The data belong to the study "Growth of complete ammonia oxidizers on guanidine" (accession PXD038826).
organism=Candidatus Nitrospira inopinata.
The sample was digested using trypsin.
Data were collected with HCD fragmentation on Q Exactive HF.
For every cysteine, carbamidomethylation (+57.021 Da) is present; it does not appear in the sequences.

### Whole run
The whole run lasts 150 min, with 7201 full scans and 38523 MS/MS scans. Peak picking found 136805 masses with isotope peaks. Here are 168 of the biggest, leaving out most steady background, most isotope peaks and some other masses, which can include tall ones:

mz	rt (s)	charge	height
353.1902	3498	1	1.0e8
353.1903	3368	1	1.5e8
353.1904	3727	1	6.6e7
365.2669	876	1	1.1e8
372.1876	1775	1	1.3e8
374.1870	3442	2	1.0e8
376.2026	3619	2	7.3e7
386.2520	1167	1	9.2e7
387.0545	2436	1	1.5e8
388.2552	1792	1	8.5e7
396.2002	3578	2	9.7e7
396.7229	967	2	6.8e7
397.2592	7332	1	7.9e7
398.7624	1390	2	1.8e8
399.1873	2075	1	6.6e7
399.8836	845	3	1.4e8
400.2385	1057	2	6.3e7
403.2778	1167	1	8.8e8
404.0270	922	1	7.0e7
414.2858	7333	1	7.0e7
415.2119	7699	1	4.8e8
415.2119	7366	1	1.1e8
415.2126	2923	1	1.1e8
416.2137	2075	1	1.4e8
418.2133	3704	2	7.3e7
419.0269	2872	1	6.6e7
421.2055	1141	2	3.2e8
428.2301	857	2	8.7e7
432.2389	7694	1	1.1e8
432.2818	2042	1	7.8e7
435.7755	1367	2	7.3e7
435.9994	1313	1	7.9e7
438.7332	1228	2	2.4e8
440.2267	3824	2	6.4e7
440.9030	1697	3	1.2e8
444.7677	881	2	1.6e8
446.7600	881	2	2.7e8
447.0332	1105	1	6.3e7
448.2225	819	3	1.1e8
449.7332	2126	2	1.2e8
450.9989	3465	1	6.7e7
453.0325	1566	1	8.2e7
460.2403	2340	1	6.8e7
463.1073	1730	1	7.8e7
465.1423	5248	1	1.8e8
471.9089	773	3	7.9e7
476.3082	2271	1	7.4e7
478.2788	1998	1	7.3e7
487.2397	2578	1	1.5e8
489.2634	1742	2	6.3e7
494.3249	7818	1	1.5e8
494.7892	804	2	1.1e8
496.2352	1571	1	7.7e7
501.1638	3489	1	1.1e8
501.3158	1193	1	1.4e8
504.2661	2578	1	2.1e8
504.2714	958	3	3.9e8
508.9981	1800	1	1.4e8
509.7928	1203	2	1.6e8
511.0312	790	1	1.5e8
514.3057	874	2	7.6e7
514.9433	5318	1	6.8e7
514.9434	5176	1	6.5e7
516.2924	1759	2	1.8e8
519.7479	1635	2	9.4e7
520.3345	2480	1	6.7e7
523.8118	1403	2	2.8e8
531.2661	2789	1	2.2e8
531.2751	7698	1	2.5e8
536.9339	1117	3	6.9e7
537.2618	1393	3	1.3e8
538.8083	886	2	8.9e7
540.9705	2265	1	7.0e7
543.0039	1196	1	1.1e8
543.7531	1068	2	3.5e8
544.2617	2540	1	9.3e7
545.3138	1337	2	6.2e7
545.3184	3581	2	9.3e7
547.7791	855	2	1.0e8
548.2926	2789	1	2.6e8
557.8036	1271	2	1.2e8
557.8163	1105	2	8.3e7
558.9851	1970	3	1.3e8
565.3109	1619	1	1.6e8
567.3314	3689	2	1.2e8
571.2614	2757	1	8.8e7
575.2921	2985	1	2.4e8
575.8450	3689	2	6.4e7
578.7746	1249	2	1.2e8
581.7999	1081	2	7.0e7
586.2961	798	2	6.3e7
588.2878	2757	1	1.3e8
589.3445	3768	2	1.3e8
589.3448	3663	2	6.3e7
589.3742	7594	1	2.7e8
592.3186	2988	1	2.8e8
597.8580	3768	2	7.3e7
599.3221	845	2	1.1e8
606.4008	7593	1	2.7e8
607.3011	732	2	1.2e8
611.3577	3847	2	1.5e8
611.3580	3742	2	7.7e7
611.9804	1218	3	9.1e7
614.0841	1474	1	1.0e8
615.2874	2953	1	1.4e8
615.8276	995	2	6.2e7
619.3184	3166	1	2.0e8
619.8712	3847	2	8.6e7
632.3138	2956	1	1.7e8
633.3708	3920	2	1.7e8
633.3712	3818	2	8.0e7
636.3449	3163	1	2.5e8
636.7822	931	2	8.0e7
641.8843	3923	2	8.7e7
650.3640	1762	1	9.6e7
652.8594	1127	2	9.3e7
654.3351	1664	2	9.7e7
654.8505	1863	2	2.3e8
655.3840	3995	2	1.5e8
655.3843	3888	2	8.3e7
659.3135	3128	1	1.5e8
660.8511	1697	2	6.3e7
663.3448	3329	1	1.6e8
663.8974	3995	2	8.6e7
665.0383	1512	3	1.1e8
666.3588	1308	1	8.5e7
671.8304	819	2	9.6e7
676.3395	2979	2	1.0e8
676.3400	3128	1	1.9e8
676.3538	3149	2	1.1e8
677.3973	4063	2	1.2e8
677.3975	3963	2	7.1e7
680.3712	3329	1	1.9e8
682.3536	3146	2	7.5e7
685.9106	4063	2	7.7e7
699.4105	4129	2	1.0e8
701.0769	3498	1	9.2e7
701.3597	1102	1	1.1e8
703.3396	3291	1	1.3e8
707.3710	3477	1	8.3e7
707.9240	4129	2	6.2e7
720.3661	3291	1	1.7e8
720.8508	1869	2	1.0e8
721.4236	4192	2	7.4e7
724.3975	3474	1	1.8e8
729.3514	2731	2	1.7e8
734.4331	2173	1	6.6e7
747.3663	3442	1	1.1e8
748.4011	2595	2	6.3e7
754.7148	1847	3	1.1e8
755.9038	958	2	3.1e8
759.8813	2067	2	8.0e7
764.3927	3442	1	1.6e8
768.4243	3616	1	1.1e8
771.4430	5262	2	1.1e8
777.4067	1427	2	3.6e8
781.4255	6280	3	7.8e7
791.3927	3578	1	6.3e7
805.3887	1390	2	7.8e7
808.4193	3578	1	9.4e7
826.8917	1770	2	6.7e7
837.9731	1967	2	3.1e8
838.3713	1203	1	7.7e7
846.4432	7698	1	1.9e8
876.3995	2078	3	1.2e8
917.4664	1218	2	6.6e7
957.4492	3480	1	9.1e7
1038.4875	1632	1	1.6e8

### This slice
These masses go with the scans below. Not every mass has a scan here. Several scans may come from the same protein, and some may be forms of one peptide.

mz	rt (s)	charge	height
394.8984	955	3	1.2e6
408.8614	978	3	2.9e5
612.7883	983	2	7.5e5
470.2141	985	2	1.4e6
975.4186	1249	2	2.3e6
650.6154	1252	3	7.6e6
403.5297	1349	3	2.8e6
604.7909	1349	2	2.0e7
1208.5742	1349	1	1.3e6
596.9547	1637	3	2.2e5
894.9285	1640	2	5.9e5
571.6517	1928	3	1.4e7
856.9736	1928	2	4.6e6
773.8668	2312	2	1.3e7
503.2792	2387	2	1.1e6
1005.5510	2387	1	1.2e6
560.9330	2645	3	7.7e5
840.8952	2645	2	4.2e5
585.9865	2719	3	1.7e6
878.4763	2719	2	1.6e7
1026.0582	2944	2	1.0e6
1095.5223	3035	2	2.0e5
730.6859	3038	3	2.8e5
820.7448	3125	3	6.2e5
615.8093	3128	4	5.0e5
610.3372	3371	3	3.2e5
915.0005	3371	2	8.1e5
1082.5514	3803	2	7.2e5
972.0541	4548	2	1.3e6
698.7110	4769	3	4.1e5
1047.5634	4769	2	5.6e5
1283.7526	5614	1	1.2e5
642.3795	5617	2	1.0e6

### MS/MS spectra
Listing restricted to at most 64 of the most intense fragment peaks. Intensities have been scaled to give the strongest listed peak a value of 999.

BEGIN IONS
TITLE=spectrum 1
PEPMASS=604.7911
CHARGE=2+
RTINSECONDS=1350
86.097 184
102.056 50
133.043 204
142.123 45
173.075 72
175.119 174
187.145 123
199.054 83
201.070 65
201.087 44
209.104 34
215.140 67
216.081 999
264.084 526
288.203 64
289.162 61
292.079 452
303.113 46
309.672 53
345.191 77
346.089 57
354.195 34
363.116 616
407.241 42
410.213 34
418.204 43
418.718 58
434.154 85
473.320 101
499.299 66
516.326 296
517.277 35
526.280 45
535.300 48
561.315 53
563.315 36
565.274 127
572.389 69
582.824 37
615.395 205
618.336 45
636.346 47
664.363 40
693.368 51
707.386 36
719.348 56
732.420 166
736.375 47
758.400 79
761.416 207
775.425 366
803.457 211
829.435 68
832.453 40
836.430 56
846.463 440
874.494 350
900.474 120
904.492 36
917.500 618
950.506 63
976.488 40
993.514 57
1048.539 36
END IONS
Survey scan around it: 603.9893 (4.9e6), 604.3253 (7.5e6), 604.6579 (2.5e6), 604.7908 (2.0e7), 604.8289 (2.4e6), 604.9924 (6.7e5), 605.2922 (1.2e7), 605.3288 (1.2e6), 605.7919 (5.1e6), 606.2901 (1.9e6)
Candidates, best first: {"CMAACVGK(+43.01)IR": 0.90}
Peaks accounted for:
917.500 y8
363.116 b3
264.084 a2
292.079 b2
846.463 y7
775.425 y6
516.326 y4
615.395 y5
133.043 a1
86.097 imm(L/I)
175.119 y1
900.474 y8-NH3
434.154 b4
758.400 y6-NH3
829.435 y7-NH3
499.299 y4-NH3
288.203 y2
303.113 internal AAC
1048.539 y9

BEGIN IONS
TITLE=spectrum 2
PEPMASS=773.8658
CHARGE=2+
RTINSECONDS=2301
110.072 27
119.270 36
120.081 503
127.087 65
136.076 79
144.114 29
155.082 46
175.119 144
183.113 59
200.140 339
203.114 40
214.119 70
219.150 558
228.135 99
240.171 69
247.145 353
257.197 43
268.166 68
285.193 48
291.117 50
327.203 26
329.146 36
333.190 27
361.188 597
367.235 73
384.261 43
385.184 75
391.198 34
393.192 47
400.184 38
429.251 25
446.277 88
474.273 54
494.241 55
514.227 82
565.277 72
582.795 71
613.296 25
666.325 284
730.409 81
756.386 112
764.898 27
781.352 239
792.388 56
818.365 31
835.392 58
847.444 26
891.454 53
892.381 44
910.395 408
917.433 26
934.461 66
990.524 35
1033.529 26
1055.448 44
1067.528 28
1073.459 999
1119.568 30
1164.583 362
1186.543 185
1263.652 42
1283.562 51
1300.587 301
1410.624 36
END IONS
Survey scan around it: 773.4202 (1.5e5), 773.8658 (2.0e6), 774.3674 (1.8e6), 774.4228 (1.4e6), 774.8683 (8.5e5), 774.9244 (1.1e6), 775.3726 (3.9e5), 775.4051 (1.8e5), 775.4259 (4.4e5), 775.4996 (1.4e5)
Candidates, best first: {"FVNIYEDTATSMR": 0.99}
Peaks accounted for:
1073.459 y9
361.188 b3
219.150 a2
120.081 imm(F)
910.395 y8
247.145 b2
200.140 internal NI-CO
1300.587 y11
666.325 y6
781.352 y7
1186.543 y10
175.119 y1
228.135 internal NI
446.277 a4
136.076 imm(Y)
565.277 y5
214.119 internal VN
494.241 y4
474.273 b4
1283.562 y11-NH3
393.192 y3
1055.448 y9-H2O
892.381 y8-H2O
391.198 internal NIY
333.190 a3
327.203 internal VNI

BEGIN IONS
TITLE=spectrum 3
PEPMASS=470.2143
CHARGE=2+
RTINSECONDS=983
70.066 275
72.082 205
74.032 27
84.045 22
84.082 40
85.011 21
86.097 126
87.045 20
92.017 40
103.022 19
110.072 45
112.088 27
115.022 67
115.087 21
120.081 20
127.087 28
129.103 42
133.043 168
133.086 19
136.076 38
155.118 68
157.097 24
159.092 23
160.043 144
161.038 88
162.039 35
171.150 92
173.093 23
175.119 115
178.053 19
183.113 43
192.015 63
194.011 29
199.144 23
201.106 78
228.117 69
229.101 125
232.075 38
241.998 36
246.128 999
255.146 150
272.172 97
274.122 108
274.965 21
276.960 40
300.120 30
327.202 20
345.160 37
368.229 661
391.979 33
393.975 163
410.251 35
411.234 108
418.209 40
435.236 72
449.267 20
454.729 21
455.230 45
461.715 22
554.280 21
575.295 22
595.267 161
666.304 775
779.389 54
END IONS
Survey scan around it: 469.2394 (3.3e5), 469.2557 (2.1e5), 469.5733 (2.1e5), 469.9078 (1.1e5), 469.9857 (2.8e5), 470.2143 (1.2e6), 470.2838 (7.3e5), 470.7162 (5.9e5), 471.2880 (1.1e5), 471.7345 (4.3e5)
Candidates, best first: {"CIACYPR": 0.99}
Peaks accounted for:
246.128 a2
666.304 y5
70.066 imm(P)
133.043 a1
595.267 y4
255.146 y2-NH3
86.097 imm(L/I)
175.119 y1
274.122 b2
272.172 y2
435.236 y3
779.389 y6
418.209 y3-NH3
136.076 imm(Y)
232.075 internal AC
345.160 b3
112.088 imm(R-NH3)

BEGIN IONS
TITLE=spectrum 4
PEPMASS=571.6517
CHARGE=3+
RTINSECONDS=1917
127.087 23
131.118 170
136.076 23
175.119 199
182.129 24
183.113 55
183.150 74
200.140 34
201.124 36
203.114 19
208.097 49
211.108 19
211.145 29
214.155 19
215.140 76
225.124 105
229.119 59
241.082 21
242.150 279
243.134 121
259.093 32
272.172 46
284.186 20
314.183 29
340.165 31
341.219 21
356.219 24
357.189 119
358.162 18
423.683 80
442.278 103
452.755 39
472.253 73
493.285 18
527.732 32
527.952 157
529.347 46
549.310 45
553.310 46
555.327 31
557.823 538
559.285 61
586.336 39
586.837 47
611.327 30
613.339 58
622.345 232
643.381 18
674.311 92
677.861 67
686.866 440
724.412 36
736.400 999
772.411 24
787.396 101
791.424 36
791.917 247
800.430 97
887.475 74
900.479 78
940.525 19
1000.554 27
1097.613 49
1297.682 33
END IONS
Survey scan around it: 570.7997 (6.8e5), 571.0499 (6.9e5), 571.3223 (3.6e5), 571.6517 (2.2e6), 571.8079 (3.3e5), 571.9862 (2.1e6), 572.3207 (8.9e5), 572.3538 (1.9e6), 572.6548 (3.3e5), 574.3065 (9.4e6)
Candidates, best first: {"IQVEEPIYIRPAER": 0.99}
Peaks accounted for:
736.400 y12²⁺
557.823 y9²⁺
686.866 y11²⁺
242.150 b2
791.917 y13-NH3²⁺
622.345 y10²⁺
175.119 y1
357.189 y3-H2O
225.124 b2-NH3
800.430 y13²⁺
887.475 y7-NH3
183.150 internal PI-CO
472.253 y4
677.861 y11-H2O²⁺
229.119 internal VE
613.339 y10-H2O²⁺
1097.613 y9-NH3
549.310 y9-NH3²⁺
452.755 y7²⁺
201.124 internal VE-CO
724.412 y6-NH3
791.424 b7-H2O
259.093 internal EE
611.327 y5-NH3
211.145 internal PI
1000.554 y8-NH3
136.076 imm(Y)
341.219 b3
241.082 internal EE-H2O
211.108 internal VE-H2O
214.155 a2
358.162 internal VEE

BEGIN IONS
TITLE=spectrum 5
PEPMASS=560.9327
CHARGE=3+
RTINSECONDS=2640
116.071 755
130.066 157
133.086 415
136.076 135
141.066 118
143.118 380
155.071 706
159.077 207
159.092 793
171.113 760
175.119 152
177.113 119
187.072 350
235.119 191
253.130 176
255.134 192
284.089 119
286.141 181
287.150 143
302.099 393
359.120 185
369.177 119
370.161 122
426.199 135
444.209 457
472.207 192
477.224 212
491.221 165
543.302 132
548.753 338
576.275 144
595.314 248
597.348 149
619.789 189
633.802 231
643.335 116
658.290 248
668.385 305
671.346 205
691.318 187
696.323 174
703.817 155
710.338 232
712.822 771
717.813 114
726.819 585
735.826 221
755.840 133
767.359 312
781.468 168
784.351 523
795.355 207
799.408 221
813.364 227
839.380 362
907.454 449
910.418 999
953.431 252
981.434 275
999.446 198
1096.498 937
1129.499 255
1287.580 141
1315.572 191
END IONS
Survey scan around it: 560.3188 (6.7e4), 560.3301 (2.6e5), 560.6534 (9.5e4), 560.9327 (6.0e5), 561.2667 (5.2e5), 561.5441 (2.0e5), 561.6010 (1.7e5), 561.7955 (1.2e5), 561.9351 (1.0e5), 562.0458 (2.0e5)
Candidates, best first: {"IGEDGLWAEDRWHP": 0.99}
Peaks accounted for:
910.418 y7
1096.498 y8
159.092 imm(W)
171.113 b2
116.071 y1
784.351 y13²⁺
444.209 a5
302.099 internal GED
143.118 a2
839.380 y6
187.072 internal GE
548.753 y8²⁺
953.431 b9-H2O
595.314 y4
710.338 y5
633.802 y10²⁺
159.077 internal GE-CO
472.207 b5
235.119 y2-H2O
691.318 y11²⁺
359.120 internal GEDG
286.141 internal DGL
253.130 y2
755.840 y12²⁺
284.089 internal GED-H2O

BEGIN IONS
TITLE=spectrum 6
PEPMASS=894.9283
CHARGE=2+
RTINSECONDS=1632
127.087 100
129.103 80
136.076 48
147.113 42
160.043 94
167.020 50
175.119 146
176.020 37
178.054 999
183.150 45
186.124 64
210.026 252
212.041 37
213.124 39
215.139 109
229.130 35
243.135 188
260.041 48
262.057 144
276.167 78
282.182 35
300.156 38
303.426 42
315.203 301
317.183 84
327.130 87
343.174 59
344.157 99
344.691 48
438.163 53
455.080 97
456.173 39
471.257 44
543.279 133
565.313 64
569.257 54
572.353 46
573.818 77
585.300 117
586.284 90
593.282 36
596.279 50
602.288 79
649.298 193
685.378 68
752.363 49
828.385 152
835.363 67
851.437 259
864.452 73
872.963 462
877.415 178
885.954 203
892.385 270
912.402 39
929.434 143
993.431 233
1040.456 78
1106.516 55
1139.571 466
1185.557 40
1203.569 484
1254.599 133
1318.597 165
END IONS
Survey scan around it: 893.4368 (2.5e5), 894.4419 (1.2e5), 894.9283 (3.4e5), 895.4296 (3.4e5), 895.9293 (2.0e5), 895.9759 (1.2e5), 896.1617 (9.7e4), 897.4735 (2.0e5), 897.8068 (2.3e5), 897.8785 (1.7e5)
Candidates, best first: {"IEGK(+43.01)DPLTGGEPM(+15.99)ETR": 0.85, "other": 0.15}
Peaks accounted for:
1203.569 y11
1139.571 y11-CH4SO
892.385 y8
993.431 y9
649.298 y5
243.135 b2
1318.597 y12
828.385 y8-CH4SO
175.119 y1
929.434 y9-CH4SO
1254.599 y12-CH4SO
585.300 y5-CH4SO
215.139 a2
344.157 internal GK(+43.01)D
586.284 b5
602.288 y11²⁺
276.167 y2
835.363 y7
1106.516 y10
569.257 b5-NH3
471.257 b4
1185.557 y11-H2O
300.156 b3
593.282 y11-H2O²⁺

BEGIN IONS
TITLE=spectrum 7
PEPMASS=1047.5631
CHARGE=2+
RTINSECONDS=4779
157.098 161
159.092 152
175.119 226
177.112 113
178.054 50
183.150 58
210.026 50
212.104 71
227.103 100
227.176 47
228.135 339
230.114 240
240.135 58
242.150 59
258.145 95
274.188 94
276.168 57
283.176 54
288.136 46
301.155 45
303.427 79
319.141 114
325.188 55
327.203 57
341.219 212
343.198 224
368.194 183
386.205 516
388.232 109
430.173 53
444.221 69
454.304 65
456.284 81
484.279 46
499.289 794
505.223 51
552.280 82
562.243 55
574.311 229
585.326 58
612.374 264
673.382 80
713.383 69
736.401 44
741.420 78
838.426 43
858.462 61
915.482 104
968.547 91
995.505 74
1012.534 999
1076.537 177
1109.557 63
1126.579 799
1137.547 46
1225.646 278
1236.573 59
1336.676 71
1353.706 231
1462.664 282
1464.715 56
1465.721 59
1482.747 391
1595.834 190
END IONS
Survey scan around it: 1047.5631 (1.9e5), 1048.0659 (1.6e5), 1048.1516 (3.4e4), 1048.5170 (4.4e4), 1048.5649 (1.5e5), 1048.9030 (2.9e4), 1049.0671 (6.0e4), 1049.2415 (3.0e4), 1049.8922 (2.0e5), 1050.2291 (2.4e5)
Candidates, best first: {"(+43.01)-ITQLIEQVNPGGQVWNVR": 0.90}
Peaks accounted for:
1012.534 y9
1126.579 y10
499.289 b4
386.205 b3
1482.747 y13
228.135 internal QV
1225.646 y11
612.374 b5
230.114 internal TQ
1353.706 y12
574.311 y4
175.119 y1
343.198 internal TQL
1595.834 y14
368.194 b3-H2O
157.098 b1
159.092 imm(W)
388.232 y3
915.482 y8
258.145 b2
274.188 y2
968.547 b8
456.284 internal TQLI
673.382 y5
741.420 b6
995.505 y9-NH3
212.104 internal NP
1336.676 y12-NH3
1109.557 y10-NH3
858.462 y7
242.150 internal QL
1465.721 y13-NH3
240.135 b2-H2O
325.188 internal TQL-H2O
227.176 internal LI
484.279 internal QLIE

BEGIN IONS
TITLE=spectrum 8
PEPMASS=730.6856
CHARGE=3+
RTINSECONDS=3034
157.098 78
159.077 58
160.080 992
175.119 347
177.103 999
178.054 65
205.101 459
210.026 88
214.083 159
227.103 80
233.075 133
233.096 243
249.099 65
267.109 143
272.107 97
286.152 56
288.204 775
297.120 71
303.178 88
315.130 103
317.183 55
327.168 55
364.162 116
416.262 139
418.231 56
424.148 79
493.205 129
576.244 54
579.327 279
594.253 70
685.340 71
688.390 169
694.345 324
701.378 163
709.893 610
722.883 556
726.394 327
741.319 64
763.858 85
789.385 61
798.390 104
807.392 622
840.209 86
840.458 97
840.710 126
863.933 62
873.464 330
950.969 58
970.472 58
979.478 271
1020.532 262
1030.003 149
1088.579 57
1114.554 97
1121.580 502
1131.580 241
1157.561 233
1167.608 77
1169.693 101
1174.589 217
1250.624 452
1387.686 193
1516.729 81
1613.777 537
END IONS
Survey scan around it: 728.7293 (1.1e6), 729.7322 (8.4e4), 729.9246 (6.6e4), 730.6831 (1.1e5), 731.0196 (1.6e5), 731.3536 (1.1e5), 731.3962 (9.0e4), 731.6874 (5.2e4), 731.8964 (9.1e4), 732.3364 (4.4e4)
Candidates, best first: {"MTGSSLPEHETFFFYLQR": 0.99}
Peaks accounted for:
807.392 y12²⁺
1613.777 y12
1121.580 y8
205.101 a2
1250.624 y9
175.119 y1
873.464 y6
726.394 y5
694.345 y10²⁺
579.327 y4
979.478 y16²⁺
1020.532 y7
233.096 b2
1387.686 y10
1030.003 y17²⁺
267.109 internal EH
416.262 y3
493.205 internal PEHE
364.162 internal PEH
798.390 y12-H2O²⁺
272.107 b3-H2O
303.178 y2
1516.729 y11
227.103 internal PE
685.340 y10-H2O²⁺
594.253 internal PEHET
249.099 internal EH-H2O
741.319 internal PEHETF
863.933 y13²⁺
159.077 internal TG
950.969 y15²⁺
970.472 y16-H2O²⁺
286.152 y2-NH3

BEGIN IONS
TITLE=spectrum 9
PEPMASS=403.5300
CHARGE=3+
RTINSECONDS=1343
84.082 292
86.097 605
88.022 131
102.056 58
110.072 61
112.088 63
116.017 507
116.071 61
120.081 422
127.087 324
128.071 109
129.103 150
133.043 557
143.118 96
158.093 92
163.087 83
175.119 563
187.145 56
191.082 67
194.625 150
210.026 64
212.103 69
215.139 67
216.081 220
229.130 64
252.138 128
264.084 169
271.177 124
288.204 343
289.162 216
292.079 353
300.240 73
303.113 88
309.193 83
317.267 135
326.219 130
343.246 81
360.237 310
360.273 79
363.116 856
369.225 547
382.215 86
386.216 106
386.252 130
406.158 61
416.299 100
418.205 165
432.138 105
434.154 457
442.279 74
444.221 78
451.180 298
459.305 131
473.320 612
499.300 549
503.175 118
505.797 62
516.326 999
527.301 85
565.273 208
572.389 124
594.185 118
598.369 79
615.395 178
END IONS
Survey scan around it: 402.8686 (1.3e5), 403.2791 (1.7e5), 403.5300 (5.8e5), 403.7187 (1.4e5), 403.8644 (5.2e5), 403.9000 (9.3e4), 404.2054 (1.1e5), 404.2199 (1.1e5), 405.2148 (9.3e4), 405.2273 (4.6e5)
The same neutral mass as scan 1, at another charge and at about the same time. Shared peaks include scan 1's b2, b3, b4, y1, y2, y4 and y5.
Candidates, best first: {"CMAACVGK(+43.01)IR": 0.90}
Peaks accounted for:
516.326 y4
363.116 b3
86.097 imm(L/I)
175.119 y1
133.043 a1
499.300 y4-NH3
434.154 b4
292.079 b2
288.204 y2
615.395 y5
264.084 a2
459.305 y3
271.177 y2-NH3
594.185 b5
158.093 y1-NH3
303.113 internal AAC
598.369 y5-NH3
442.279 y3-NH3
229.130 internal GK(+43.01)
112.088 imm(R-NH3)
406.158 a4

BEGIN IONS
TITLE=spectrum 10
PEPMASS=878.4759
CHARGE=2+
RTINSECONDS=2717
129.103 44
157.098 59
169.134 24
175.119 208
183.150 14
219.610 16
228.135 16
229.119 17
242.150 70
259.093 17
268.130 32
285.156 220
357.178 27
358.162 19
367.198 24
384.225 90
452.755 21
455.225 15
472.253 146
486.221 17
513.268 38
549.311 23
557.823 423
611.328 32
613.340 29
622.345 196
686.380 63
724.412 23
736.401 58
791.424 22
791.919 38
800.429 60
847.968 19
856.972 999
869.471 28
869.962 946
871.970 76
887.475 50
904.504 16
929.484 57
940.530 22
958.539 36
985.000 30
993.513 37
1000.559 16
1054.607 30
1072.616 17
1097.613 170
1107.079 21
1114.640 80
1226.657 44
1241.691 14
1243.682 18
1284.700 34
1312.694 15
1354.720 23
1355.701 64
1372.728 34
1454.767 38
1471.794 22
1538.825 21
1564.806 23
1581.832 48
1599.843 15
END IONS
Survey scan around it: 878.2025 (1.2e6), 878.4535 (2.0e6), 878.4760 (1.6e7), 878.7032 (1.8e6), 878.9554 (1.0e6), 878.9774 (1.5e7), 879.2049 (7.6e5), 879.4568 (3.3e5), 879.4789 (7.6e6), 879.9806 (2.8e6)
Against scan 4, the neutral mass is about 43.00 Da heavier. Recurring here: scan 4's y1, y4, y7²⁺, y9²⁺, y10²⁺, y12²⁺ and y13²⁺. Moved by the same mass: that scan's b2 to 285.156, b3 to 384.225.
Candidates, best first: {"(+43.01)-IQVEEPIYIRPAER": 0.80, "other": 0.20}
Peaks accounted for:
869.962 prec-NH3²⁺
557.823 y9²⁺
285.156 b2
175.119 y1
622.345 y10²⁺
1097.613 y9-NH3
472.253 y4
384.225 b3
1114.640 y9
1355.701 y11-NH3
800.429 y13²⁺
157.098 b1
736.401 y12²⁺
887.475 y7-NH3
1581.832 b13
1226.657 y10-NH3
129.103 a1
1454.767 y12-NH3
791.919 y13-NH3²⁺
513.268 b4
1372.728 y11
1284.700 b10
268.130 b2-NH3
611.328 y5-NH3
613.340 y10-H2O²⁺
869.471 prec-H2O²⁺
357.178 internal QVE
367.198 b3-NH3
549.311 y9-NH3²⁺
1564.806 b13-NH3
724.412 y6-NH3
1354.720 y11-H2O
1471.794 y12
791.424 b13²⁺
452.755 y7²⁺
358.162 internal VEE
1243.682 y10
229.119 internal VE
486.221 internal QVEE
259.093 internal EE
1000.559 y8-NH3
228.135 internal QV
904.504 y7
1599.843 y13
455.225 y4-NH3

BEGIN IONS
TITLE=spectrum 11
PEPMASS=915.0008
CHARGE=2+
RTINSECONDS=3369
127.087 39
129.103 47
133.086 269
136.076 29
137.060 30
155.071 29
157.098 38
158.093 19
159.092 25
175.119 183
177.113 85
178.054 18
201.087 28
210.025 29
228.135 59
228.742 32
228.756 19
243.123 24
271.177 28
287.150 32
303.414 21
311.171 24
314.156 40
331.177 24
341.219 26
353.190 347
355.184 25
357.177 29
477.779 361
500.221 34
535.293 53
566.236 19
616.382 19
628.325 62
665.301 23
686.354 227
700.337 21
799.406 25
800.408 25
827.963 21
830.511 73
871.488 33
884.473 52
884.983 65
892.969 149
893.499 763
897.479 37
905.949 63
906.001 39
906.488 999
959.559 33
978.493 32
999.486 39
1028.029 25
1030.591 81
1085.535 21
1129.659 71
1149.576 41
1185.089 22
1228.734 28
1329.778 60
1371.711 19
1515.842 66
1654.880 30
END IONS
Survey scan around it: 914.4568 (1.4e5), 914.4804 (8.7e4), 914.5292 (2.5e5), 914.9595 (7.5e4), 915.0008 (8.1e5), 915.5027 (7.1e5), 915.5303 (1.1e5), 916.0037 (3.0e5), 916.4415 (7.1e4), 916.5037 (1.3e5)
Candidates, best first: {"(+43.01)-NRGETVVAETLTGGLLR": 0.85, "other": 0.15}
Peaks accounted for:
906.488 prec-NH3²⁺
686.354 b13²⁺
175.119 y1
1030.591 y10
830.511 y8
1129.659 y11
1515.842 y15
1329.778 y13
228.135 internal GGL
314.156 b2
906.001 prec-H2O²⁺
999.486 b9
500.221 b4
959.559 y9
1654.880 b16
271.177 y2-NH3
201.087 internal AE
1228.734 y12
341.219 internal GGLL
800.408 b7 13C
799.406 b7
827.963 y16-NH3²⁺
700.337 b6
616.382 y6
158.093 y1-NH3

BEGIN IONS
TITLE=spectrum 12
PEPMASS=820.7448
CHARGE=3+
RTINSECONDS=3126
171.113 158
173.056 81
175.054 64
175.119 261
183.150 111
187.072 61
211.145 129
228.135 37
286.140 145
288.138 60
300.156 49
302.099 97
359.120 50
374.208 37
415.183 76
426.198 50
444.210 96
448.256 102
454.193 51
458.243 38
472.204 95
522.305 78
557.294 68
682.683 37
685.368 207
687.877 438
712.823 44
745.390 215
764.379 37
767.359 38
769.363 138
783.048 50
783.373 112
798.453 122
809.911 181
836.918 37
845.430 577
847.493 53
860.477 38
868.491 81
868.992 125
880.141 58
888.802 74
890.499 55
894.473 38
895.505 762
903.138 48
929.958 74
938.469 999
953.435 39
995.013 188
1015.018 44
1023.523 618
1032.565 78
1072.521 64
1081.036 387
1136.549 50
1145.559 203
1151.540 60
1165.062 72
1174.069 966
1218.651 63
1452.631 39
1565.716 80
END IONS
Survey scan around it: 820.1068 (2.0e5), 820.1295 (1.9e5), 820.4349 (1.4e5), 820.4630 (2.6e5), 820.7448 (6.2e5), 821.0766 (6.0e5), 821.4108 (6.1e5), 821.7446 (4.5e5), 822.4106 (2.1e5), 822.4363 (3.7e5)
Compared with scan 5, this peptide measures about 779.44 Da heavier. Shared peaks include scan 5's b2 and b5. Shifted by that mass, divided by the ion's charge: that scan's y1 to 895.505 (y7 here), y2 to 1032.565 (y8 here), y8²⁺ to 938.469 (y14²⁺ here), y10²⁺ to 1023.523 (y16²⁺ here), y11²⁺ to 1081.036 (y17²⁺ here).
Candidates, best first: {"IGEDGLWAEDRWHPLYYAIR": 0.99}
Peaks accounted for:
938.469 y14²⁺
1174.069 y19²⁺
895.505 y7
1023.523 y16²⁺
845.430 y13²⁺
687.877 y10²⁺
1081.036 y17²⁺
175.119 y1
745.390 y11²⁺
685.368 y5
1145.559 y18²⁺
995.013 y15²⁺
809.911 y12²⁺
171.113 b2
286.140 internal DGL
211.145 internal PL
798.453 y6
183.150 internal PL-CO
448.256 y7²⁺
302.099 internal GED
444.210 a5
472.204 b5
173.056 internal DG
1565.716 b13
1032.565 y8
522.305 y4
415.183 b4
929.958 y14-NH3²⁺
1165.062 y19-H2O²⁺
1072.521 y17-NH3²⁺
1218.651 y9
187.072 internal GE
454.193 b5-H2O
359.120 internal GEDG
1136.549 y18-H2O²⁺
783.048 y19³⁺
300.156 b3
1015.018 y16-NH3²⁺
953.435 b9-H2O
374.208 internal PLY
836.918 y13-NH3²⁺

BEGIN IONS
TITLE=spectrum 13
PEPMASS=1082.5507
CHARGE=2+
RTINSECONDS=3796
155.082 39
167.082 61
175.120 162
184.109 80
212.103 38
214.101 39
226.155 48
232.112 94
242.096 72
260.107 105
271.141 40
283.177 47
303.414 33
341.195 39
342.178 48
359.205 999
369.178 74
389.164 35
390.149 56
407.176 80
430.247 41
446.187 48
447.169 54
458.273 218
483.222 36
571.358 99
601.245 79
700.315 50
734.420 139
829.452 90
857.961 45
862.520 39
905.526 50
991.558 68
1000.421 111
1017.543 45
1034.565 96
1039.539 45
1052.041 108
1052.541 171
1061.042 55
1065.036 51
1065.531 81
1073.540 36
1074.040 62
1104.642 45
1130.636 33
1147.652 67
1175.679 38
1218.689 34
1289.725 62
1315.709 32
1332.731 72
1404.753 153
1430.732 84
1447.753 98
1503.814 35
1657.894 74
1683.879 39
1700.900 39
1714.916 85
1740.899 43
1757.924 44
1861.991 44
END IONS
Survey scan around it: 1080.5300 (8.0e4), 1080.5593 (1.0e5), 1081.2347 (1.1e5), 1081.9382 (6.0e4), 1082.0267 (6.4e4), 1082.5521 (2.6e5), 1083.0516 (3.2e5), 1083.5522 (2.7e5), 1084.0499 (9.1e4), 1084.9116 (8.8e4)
Candidates, best first: unknown

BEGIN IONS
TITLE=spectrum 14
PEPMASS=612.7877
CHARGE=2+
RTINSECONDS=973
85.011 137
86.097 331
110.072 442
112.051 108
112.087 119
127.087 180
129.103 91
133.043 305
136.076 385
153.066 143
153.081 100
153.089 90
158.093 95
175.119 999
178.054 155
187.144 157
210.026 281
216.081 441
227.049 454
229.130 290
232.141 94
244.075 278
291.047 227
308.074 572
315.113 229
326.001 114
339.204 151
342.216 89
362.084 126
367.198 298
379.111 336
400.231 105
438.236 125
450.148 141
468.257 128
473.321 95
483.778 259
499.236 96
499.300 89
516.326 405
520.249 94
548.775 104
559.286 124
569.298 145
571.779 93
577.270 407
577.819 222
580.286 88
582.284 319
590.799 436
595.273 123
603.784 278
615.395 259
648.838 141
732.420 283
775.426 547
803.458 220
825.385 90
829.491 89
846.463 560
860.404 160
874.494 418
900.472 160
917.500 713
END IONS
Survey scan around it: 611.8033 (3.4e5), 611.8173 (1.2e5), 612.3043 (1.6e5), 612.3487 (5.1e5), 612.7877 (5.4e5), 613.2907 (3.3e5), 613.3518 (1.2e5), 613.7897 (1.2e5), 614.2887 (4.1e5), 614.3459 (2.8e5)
Relative to scan 9, this peptide measures about 15.99 Da heavier. Recurring here: scan 9's y1, y4 and y5. Moved by the same mass: scan 9's b2 to 308.074, b3 to 379.111, b4 to 450.148.
Candidates, best first: {"CM(+15.99)AACVGK(+43.01)IR": 0.90}
Peaks accounted for:
175.119 y1
917.500 y8
308.074 b2
846.463 y7
775.426 y6
516.326 y4
379.111 b3
86.097 imm(L/I)
133.043 a1
603.784 prec-H2O²⁺
244.075 b2-CH4SO
615.395 y5
315.113 b3-CH4SO
900.472 y8-NH3
450.148 b4
112.087 imm(R-NH3)
158.093 y1-NH3
342.216 internal GK(+43.01)I
499.300 y4-NH3

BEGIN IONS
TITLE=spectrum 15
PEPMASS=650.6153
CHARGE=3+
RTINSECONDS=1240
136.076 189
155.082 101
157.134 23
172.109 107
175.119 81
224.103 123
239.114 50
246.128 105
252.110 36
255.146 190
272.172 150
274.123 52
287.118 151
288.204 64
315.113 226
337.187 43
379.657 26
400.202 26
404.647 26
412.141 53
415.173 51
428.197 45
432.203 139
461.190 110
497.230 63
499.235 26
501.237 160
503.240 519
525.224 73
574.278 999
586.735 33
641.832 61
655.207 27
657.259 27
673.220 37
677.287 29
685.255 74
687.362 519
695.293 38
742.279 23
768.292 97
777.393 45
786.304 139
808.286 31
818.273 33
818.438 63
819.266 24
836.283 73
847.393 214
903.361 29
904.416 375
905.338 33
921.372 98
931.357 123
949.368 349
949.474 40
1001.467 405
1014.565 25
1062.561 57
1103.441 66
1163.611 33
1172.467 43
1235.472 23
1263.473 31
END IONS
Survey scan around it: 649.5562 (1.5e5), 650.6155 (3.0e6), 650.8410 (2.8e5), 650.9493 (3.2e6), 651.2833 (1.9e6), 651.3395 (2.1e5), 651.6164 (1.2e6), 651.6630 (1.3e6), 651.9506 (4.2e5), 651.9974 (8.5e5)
Candidates, best first: {"ICNHCTYPGCLAACPR": 0.99}
Peaks accounted for:
574.278 y5
503.240 y4
687.362 y6
1001.467 y9
904.416 y8
949.368 b7
315.113 internal PGC
847.393 y7
255.146 y2-NH3
136.076 imm(Y)
501.237 y9²⁺
272.172 y2
786.304 b6
432.203 y3
931.357 b7-H2O
246.128 a2
155.082 internal PG
921.372 a7
768.292 b6-H2O
175.119 y1
685.255 b5
525.224 b4
1103.441 b9
497.230 a4
412.141 internal CNH
274.123 b2
415.173 y3-NH3
428.197 internal PGCL
252.110 internal NH
1263.473 b10
657.259 a5
499.235 internal PGCLA
1235.472 a10

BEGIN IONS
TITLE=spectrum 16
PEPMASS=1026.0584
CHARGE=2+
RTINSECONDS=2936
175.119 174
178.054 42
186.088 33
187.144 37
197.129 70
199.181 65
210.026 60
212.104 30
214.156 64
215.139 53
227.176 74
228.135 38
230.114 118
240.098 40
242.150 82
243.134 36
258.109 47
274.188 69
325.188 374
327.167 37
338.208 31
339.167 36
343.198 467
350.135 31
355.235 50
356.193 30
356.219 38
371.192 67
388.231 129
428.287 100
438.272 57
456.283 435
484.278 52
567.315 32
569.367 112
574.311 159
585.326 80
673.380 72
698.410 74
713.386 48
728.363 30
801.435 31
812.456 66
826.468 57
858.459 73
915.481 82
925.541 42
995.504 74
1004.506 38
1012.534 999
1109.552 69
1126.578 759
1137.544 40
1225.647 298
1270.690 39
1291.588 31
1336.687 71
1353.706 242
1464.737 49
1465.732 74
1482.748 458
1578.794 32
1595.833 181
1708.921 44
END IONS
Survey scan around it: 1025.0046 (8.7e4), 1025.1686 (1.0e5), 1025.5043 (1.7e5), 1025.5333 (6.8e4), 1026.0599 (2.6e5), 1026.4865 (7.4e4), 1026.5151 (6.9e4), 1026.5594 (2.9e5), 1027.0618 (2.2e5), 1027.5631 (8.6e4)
Relative to scan 7, this peptide measures about 43.01 Da lighter. The peaks in common include scan 7's y7, y8, y9, y10, y11, y12, y13 and y14. Shifted by that mass: that scan's b2 to 215.139, b3 to 343.198, b4 to 456.283, b5 to 569.367, b6 to 698.410.
Candidates, best first: {"ITQLIEQVNPGGQVWNVR": 0.99}
Peaks accounted for:
1012.534 y9
1126.578 y10
343.198 b3
1482.748 y13
456.283 b4
325.188 b3-H2O
1225.647 y11
1353.706 y12
1595.833 y14
175.119 y1
574.311 y4
388.231 y3
230.114 internal TQ
569.367 b5
428.287 a4
242.150 internal QL
915.481 y8
227.176 internal LI
1465.732 y13-NH3
698.410 b6
995.504 y9-NH3
858.459 y7
673.380 y5
1336.687 y12-NH3
197.129 b2-H2O
274.188 y2
1109.552 y10-NH3
371.192 internal IEQ
199.181 internal LI-CO
214.156 internal QL-CO
438.272 b4-H2O
826.468 b7
215.139 b2
484.278 internal QLIE
355.235 internal QLI
1464.737 y13-H2O
258.109 internal EQ
1708.921 y15
925.541 b8
240.098 internal EQ-H2O
356.219 internal LIE
228.135 internal QV
187.144 a2
243.134 internal IE
186.088 internal GQ
1578.794 y14-NH3
801.435 y6
338.208 internal LIE-H2O
212.104 internal NP

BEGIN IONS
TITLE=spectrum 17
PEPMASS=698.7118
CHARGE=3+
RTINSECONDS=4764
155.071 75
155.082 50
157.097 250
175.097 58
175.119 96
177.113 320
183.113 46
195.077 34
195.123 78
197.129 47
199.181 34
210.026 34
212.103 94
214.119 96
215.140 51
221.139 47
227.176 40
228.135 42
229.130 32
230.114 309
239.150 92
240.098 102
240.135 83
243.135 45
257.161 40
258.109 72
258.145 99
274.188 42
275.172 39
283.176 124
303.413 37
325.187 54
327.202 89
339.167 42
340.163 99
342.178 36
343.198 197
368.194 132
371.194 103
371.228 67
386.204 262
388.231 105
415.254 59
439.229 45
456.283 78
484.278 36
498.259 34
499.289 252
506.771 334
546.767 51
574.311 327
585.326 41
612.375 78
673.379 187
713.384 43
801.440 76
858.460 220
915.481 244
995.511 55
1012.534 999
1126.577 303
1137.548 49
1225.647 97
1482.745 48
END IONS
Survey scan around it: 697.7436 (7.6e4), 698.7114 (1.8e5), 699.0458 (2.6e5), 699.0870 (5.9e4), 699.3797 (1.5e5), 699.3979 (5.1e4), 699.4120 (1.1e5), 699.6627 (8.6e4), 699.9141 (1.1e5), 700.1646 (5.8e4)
Same neutral mass as scan 7, in a different charge state and at about the same time. Recurring here: that scan's y4, y5, y7, y8, y9, y10, y11 and y13.
Candidates, best first: {"(+43.01)-ITQLIEQVNPGGQVWNVR": 0.90}
Peaks accounted for:
1012.534 y9
506.771 y9²⁺
574.311 y4
230.114 internal TQ
1126.577 y10
386.204 b3
499.289 b4
157.097 b1
915.481 y8
858.460 y7
343.198 internal TQL
673.379 y5
368.194 b3-H2O
388.231 y3
371.194 internal IEQ
240.098 internal EQ-H2O
340.163 internal PGGQ
258.145 b2
1225.647 y11
214.119 internal VN
175.119 y1
212.103 internal NP
240.135 b2-H2O
612.375 b5
456.283 internal TQLI
801.440 y6
258.109 internal EQ
995.511 y9-NH3
325.187 internal TQL-H2O
215.140 internal IE-CO
155.082 internal PG
1482.745 y13
439.229 internal QVNP
243.135 internal IE
228.135 internal QV
274.188 y2
257.161 y2-NH3
227.176 internal LI
484.278 internal QLIE
342.178 internal QVN
199.181 internal LI-CO
498.259 y9-NH3²⁺

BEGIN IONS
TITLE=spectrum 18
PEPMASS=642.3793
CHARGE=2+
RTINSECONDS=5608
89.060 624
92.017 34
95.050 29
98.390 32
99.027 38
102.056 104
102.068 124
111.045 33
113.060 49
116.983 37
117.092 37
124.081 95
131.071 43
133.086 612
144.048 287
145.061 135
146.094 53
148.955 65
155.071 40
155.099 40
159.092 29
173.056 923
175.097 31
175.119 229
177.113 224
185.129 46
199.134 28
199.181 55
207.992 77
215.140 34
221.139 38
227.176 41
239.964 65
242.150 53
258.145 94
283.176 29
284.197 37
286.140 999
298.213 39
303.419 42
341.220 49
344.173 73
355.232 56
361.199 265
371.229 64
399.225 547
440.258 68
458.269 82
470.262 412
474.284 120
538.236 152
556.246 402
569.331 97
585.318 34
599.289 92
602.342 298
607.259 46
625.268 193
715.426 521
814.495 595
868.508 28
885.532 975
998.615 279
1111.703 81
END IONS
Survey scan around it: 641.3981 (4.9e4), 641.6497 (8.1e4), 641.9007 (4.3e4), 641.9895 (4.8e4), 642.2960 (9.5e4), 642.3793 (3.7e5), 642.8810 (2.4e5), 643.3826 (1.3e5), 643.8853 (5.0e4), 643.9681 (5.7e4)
Candidates, best first: {"(+43.01)-ELLAVLQLWR": 0.90}
Peaks accounted for:
286.140 b2
885.532 y7
173.056 b1
814.495 y6
399.225 b3
715.426 y5
470.262 b4
602.342 y4
998.615 y8
361.199 y2
175.119 y1
145.061 a1
474.284 y3
102.056 imm(E)
569.331 b5
258.145 a2
1111.703 y9
344.173 y2-NH3
371.229 a3
355.232 internal LQL
199.181 internal LL-CO
242.150 internal LQ
341.220 internal VLQ
185.129 internal LA
227.176 internal LL
298.213 internal LLA
284.197 internal LAV
585.318 y4-NH3
159.092 imm(W)
868.508 y7-NH3

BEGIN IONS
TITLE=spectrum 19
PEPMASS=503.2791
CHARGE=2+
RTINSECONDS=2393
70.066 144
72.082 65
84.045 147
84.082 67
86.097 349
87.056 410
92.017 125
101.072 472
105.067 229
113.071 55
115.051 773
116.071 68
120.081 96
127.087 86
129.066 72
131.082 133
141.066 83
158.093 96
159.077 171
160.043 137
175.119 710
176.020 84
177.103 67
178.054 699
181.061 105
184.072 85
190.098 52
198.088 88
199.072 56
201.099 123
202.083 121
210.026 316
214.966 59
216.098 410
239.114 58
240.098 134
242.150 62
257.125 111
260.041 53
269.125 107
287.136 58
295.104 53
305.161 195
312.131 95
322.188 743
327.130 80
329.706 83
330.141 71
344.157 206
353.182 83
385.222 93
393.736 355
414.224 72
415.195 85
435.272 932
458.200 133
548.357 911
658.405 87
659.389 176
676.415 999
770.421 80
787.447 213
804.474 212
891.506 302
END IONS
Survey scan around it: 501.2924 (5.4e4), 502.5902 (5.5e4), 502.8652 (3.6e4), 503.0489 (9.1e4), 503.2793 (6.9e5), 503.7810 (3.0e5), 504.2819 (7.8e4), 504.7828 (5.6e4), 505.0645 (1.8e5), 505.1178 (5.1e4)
Candidates, best first: {"(+43.01)-ASQQIIFR": 0.90}
Peaks accounted for:
676.415 y5
435.272 y3
548.357 y4
115.051 b1
322.188 y2
175.119 y1
101.072 imm(Q)
87.056 a1
216.098 internal SQ
86.097 imm(L/I)
891.506 y7
787.447 y6-NH3
804.474 y6
344.157 internal SQQ
305.161 y2-NH3
659.389 y5-NH3
84.045 imm(Q-NH3)
458.200 b4
202.083 b2
257.125 internal QQ
158.093 y1-NH3
120.081 imm(F)
312.131 b3-H2O
198.088 internal SQ-H2O
184.072 b2-H2O
330.141 b3
242.150 internal QI

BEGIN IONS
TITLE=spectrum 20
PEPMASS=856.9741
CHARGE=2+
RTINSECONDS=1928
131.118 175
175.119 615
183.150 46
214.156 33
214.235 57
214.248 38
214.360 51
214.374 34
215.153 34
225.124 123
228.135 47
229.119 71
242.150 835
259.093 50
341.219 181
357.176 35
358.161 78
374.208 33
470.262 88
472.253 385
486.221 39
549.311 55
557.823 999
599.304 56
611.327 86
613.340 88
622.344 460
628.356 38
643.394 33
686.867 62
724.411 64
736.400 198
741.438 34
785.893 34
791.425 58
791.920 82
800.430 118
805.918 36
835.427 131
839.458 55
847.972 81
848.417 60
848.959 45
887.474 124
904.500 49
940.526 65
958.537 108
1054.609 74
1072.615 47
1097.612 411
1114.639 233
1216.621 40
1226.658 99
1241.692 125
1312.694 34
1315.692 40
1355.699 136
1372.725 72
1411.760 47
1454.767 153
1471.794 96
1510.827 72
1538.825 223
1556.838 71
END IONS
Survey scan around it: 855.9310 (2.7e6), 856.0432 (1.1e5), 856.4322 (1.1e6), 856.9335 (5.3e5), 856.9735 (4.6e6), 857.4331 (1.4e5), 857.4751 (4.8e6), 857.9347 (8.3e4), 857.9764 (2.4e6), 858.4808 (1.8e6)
Same neutral mass as scan 4, at another charge and at about the same time. Shared peaks include that scan's b3, y1, y4, y9²⁺, y10²⁺, y11²⁺, y12²⁺ and y13²⁺.
Candidates, best first: {"IQVEEPIYIRPAER": 0.99}
Peaks accounted for:
557.823 y9²⁺
242.150 b2
175.119 y1
622.344 y10²⁺
1097.612 y9-NH3
472.253 y4
1114.639 y9
1538.825 b13
736.400 y12²⁺
341.219 b3
1454.767 y12-NH3
1355.699 y11-NH3
1241.692 b10
887.474 y7-NH3
225.124 b2-NH3
800.430 y13²⁺
1226.658 y10-NH3
1471.794 y12
470.262 b4
613.340 y10-H2O²⁺
611.327 y5-NH3
791.920 y13-NH3²⁺
847.972 prec-H2O²⁺
358.161 internal VEE
1510.827 a13
1372.725 y11
229.119 internal VE
724.411 y6-NH3
686.867 y11²⁺
791.425 b7-H2O
599.304 b5
549.311 y9-NH3²⁺
259.093 internal EE
904.500 y7
228.135 internal QV
486.221 internal QVEE
628.356 y5
357.176 internal QVE
741.438 y6
214.156 a2
374.208 internal PIY
643.394 internal PIYIR

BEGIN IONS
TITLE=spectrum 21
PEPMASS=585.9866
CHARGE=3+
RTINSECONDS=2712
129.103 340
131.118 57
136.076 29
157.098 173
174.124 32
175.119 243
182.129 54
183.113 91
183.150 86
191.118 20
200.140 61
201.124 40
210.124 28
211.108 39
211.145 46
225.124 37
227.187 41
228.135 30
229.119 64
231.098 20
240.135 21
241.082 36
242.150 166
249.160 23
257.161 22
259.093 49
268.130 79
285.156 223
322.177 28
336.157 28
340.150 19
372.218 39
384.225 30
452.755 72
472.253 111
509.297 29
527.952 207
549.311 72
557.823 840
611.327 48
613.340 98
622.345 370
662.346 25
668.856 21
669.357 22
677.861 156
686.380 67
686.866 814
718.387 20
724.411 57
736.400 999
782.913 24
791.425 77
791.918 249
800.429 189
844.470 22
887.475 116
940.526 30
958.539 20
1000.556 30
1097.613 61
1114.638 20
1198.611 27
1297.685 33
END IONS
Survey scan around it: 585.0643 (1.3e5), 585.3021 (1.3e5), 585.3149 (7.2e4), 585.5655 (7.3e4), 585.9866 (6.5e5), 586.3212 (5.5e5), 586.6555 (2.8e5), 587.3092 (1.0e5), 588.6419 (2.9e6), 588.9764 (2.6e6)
Relative to scan 20, this peptide measures about 43.00 Da heavier. Shared peaks include scan 20's y1, y4, y9, y9²⁺, y10²⁺, y11²⁺, y12²⁺ and y13²⁺. Moved by the same mass: scan 20's b2 to 285.156, b3 to 384.225.
Candidates, best first: {"(+43.01)-IQVEEPIYIRPAER": 0.85, "other": 0.15}
Peaks accounted for:
736.400 y12²⁺
557.823 y9²⁺
686.866 y11²⁺
622.345 y10²⁺
129.103 a1
791.918 y13-NH3²⁺
175.119 y1
285.156 b2
800.429 y13²⁺
157.098 b1
677.861 y11-H2O²⁺
887.475 y7-NH3
472.253 y4
613.340 y10-H2O²⁺
183.150 internal PI-CO
268.130 b2-NH3
791.425 b13²⁺
452.755 y7²⁺
549.311 y9-NH3²⁺
229.119 internal VE
1097.613 y9-NH3
200.140 internal QV-CO
724.411 y6-NH3
259.093 internal EE
611.327 y5-NH3
211.145 internal PI
201.124 internal VE-CO
211.108 internal VE-H2O
241.082 internal EE-H2O
1000.556 y8-NH3
228.135 internal QV
384.225 b3
136.076 imm(Y)
509.297 y8²⁺
782.913 b13-NH3²⁺
257.161 a2
718.387 b12-NH3²⁺
231.098 internal EE-CO
1114.638 y9

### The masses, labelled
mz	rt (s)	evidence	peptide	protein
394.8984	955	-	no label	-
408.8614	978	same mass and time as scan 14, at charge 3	CM(+15.99)AACVGK(+43.01)IR	nxrB
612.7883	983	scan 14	CM(+15.99)AACVGK(+43.01)IR	nxrB
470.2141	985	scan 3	CIACYPR	nxrB
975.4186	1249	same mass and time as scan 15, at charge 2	ICNHCTYPGCLAACPR	nxrB
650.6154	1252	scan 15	ICNHCTYPGCLAACPR	nxrB
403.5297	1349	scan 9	CMAACVGK(+43.01)IR	nxrB
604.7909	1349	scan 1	CMAACVGK(+43.01)IR	nxrB
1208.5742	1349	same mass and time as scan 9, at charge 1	CMAACVGK(+43.01)IR	nxrB
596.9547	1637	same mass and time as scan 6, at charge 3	IEGK(+43.01)DPLTGGEPM(+15.99)ETR	nxrB
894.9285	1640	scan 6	IEGK(+43.01)DPLTGGEPM(+15.99)ETR	nxrB
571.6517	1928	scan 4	IQVEEPIYIRPAER	nxrB
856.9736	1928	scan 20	IQVEEPIYIRPAER	nxrB
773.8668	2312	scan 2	FVNIYEDTATSMR	nxrB
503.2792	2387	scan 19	(+43.01)-ASQQIIFR	nxrB
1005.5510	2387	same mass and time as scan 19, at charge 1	(+43.01)-ASQQIIFR	nxrB
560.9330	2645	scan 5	IGEDGLWAEDRWHP	nxrB
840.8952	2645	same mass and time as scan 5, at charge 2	IGEDGLWAEDRWHP	nxrB
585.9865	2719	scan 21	(+43.01)-IQVEEPIYIRPAER	nxrB
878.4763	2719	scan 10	(+43.01)-IQVEEPIYIRPAER (uncertain)	nxrB, if the peptide is right
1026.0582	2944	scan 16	ITQLIEQVNPGGQVWNVR	nxrB
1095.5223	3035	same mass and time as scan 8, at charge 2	MTGSSLPEHETFFFYLQR	nxrB
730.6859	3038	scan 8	MTGSSLPEHETFFFYLQR	nxrB
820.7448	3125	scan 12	IGEDGLWAEDRWHPLYYAIR	nxrB
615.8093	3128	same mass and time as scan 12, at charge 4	IGEDGLWAEDRWHPLYYAIR	nxrB
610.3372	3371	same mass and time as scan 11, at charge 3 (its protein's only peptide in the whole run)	(+43.01)-NRGETVVAETLTGGLLR	Uncharacterized protein (A0A0S4KR95) (rests on one peptide)
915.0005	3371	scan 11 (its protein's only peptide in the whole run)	(+43.01)-NRGETVVAETLTGGLLR	Uncharacterized protein (A0A0S4KR95) (rests on one peptide)
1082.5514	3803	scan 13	no label	-
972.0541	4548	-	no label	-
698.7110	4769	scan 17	(+43.01)-ITQLIEQVNPGGQVWNVR	nxrB
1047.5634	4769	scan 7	(+43.01)-ITQLIEQVNPGGQVWNVR	nxrB
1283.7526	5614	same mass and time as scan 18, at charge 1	(+43.01)-ELLAVLQLWR	nxrB
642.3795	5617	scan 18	(+43.01)-ELLAVLQLWR	nxrB

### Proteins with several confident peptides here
- Scans 1, 2, 3, 4, 5, 6, 7, 8, 9, 12, 14, 15, 16, 17, 18, 19, 20 and 21: 12 peptides of Nitrate oxidoreductase, beta subunit (nxrB, A0A0S4KR75, Candidatus Nitrospira). These scans cover residues 79-96, 136-148, 167-200, 246-278, 285-304, 356-373 and 412-425 of its 429 residues. Scan 10 may belong here too.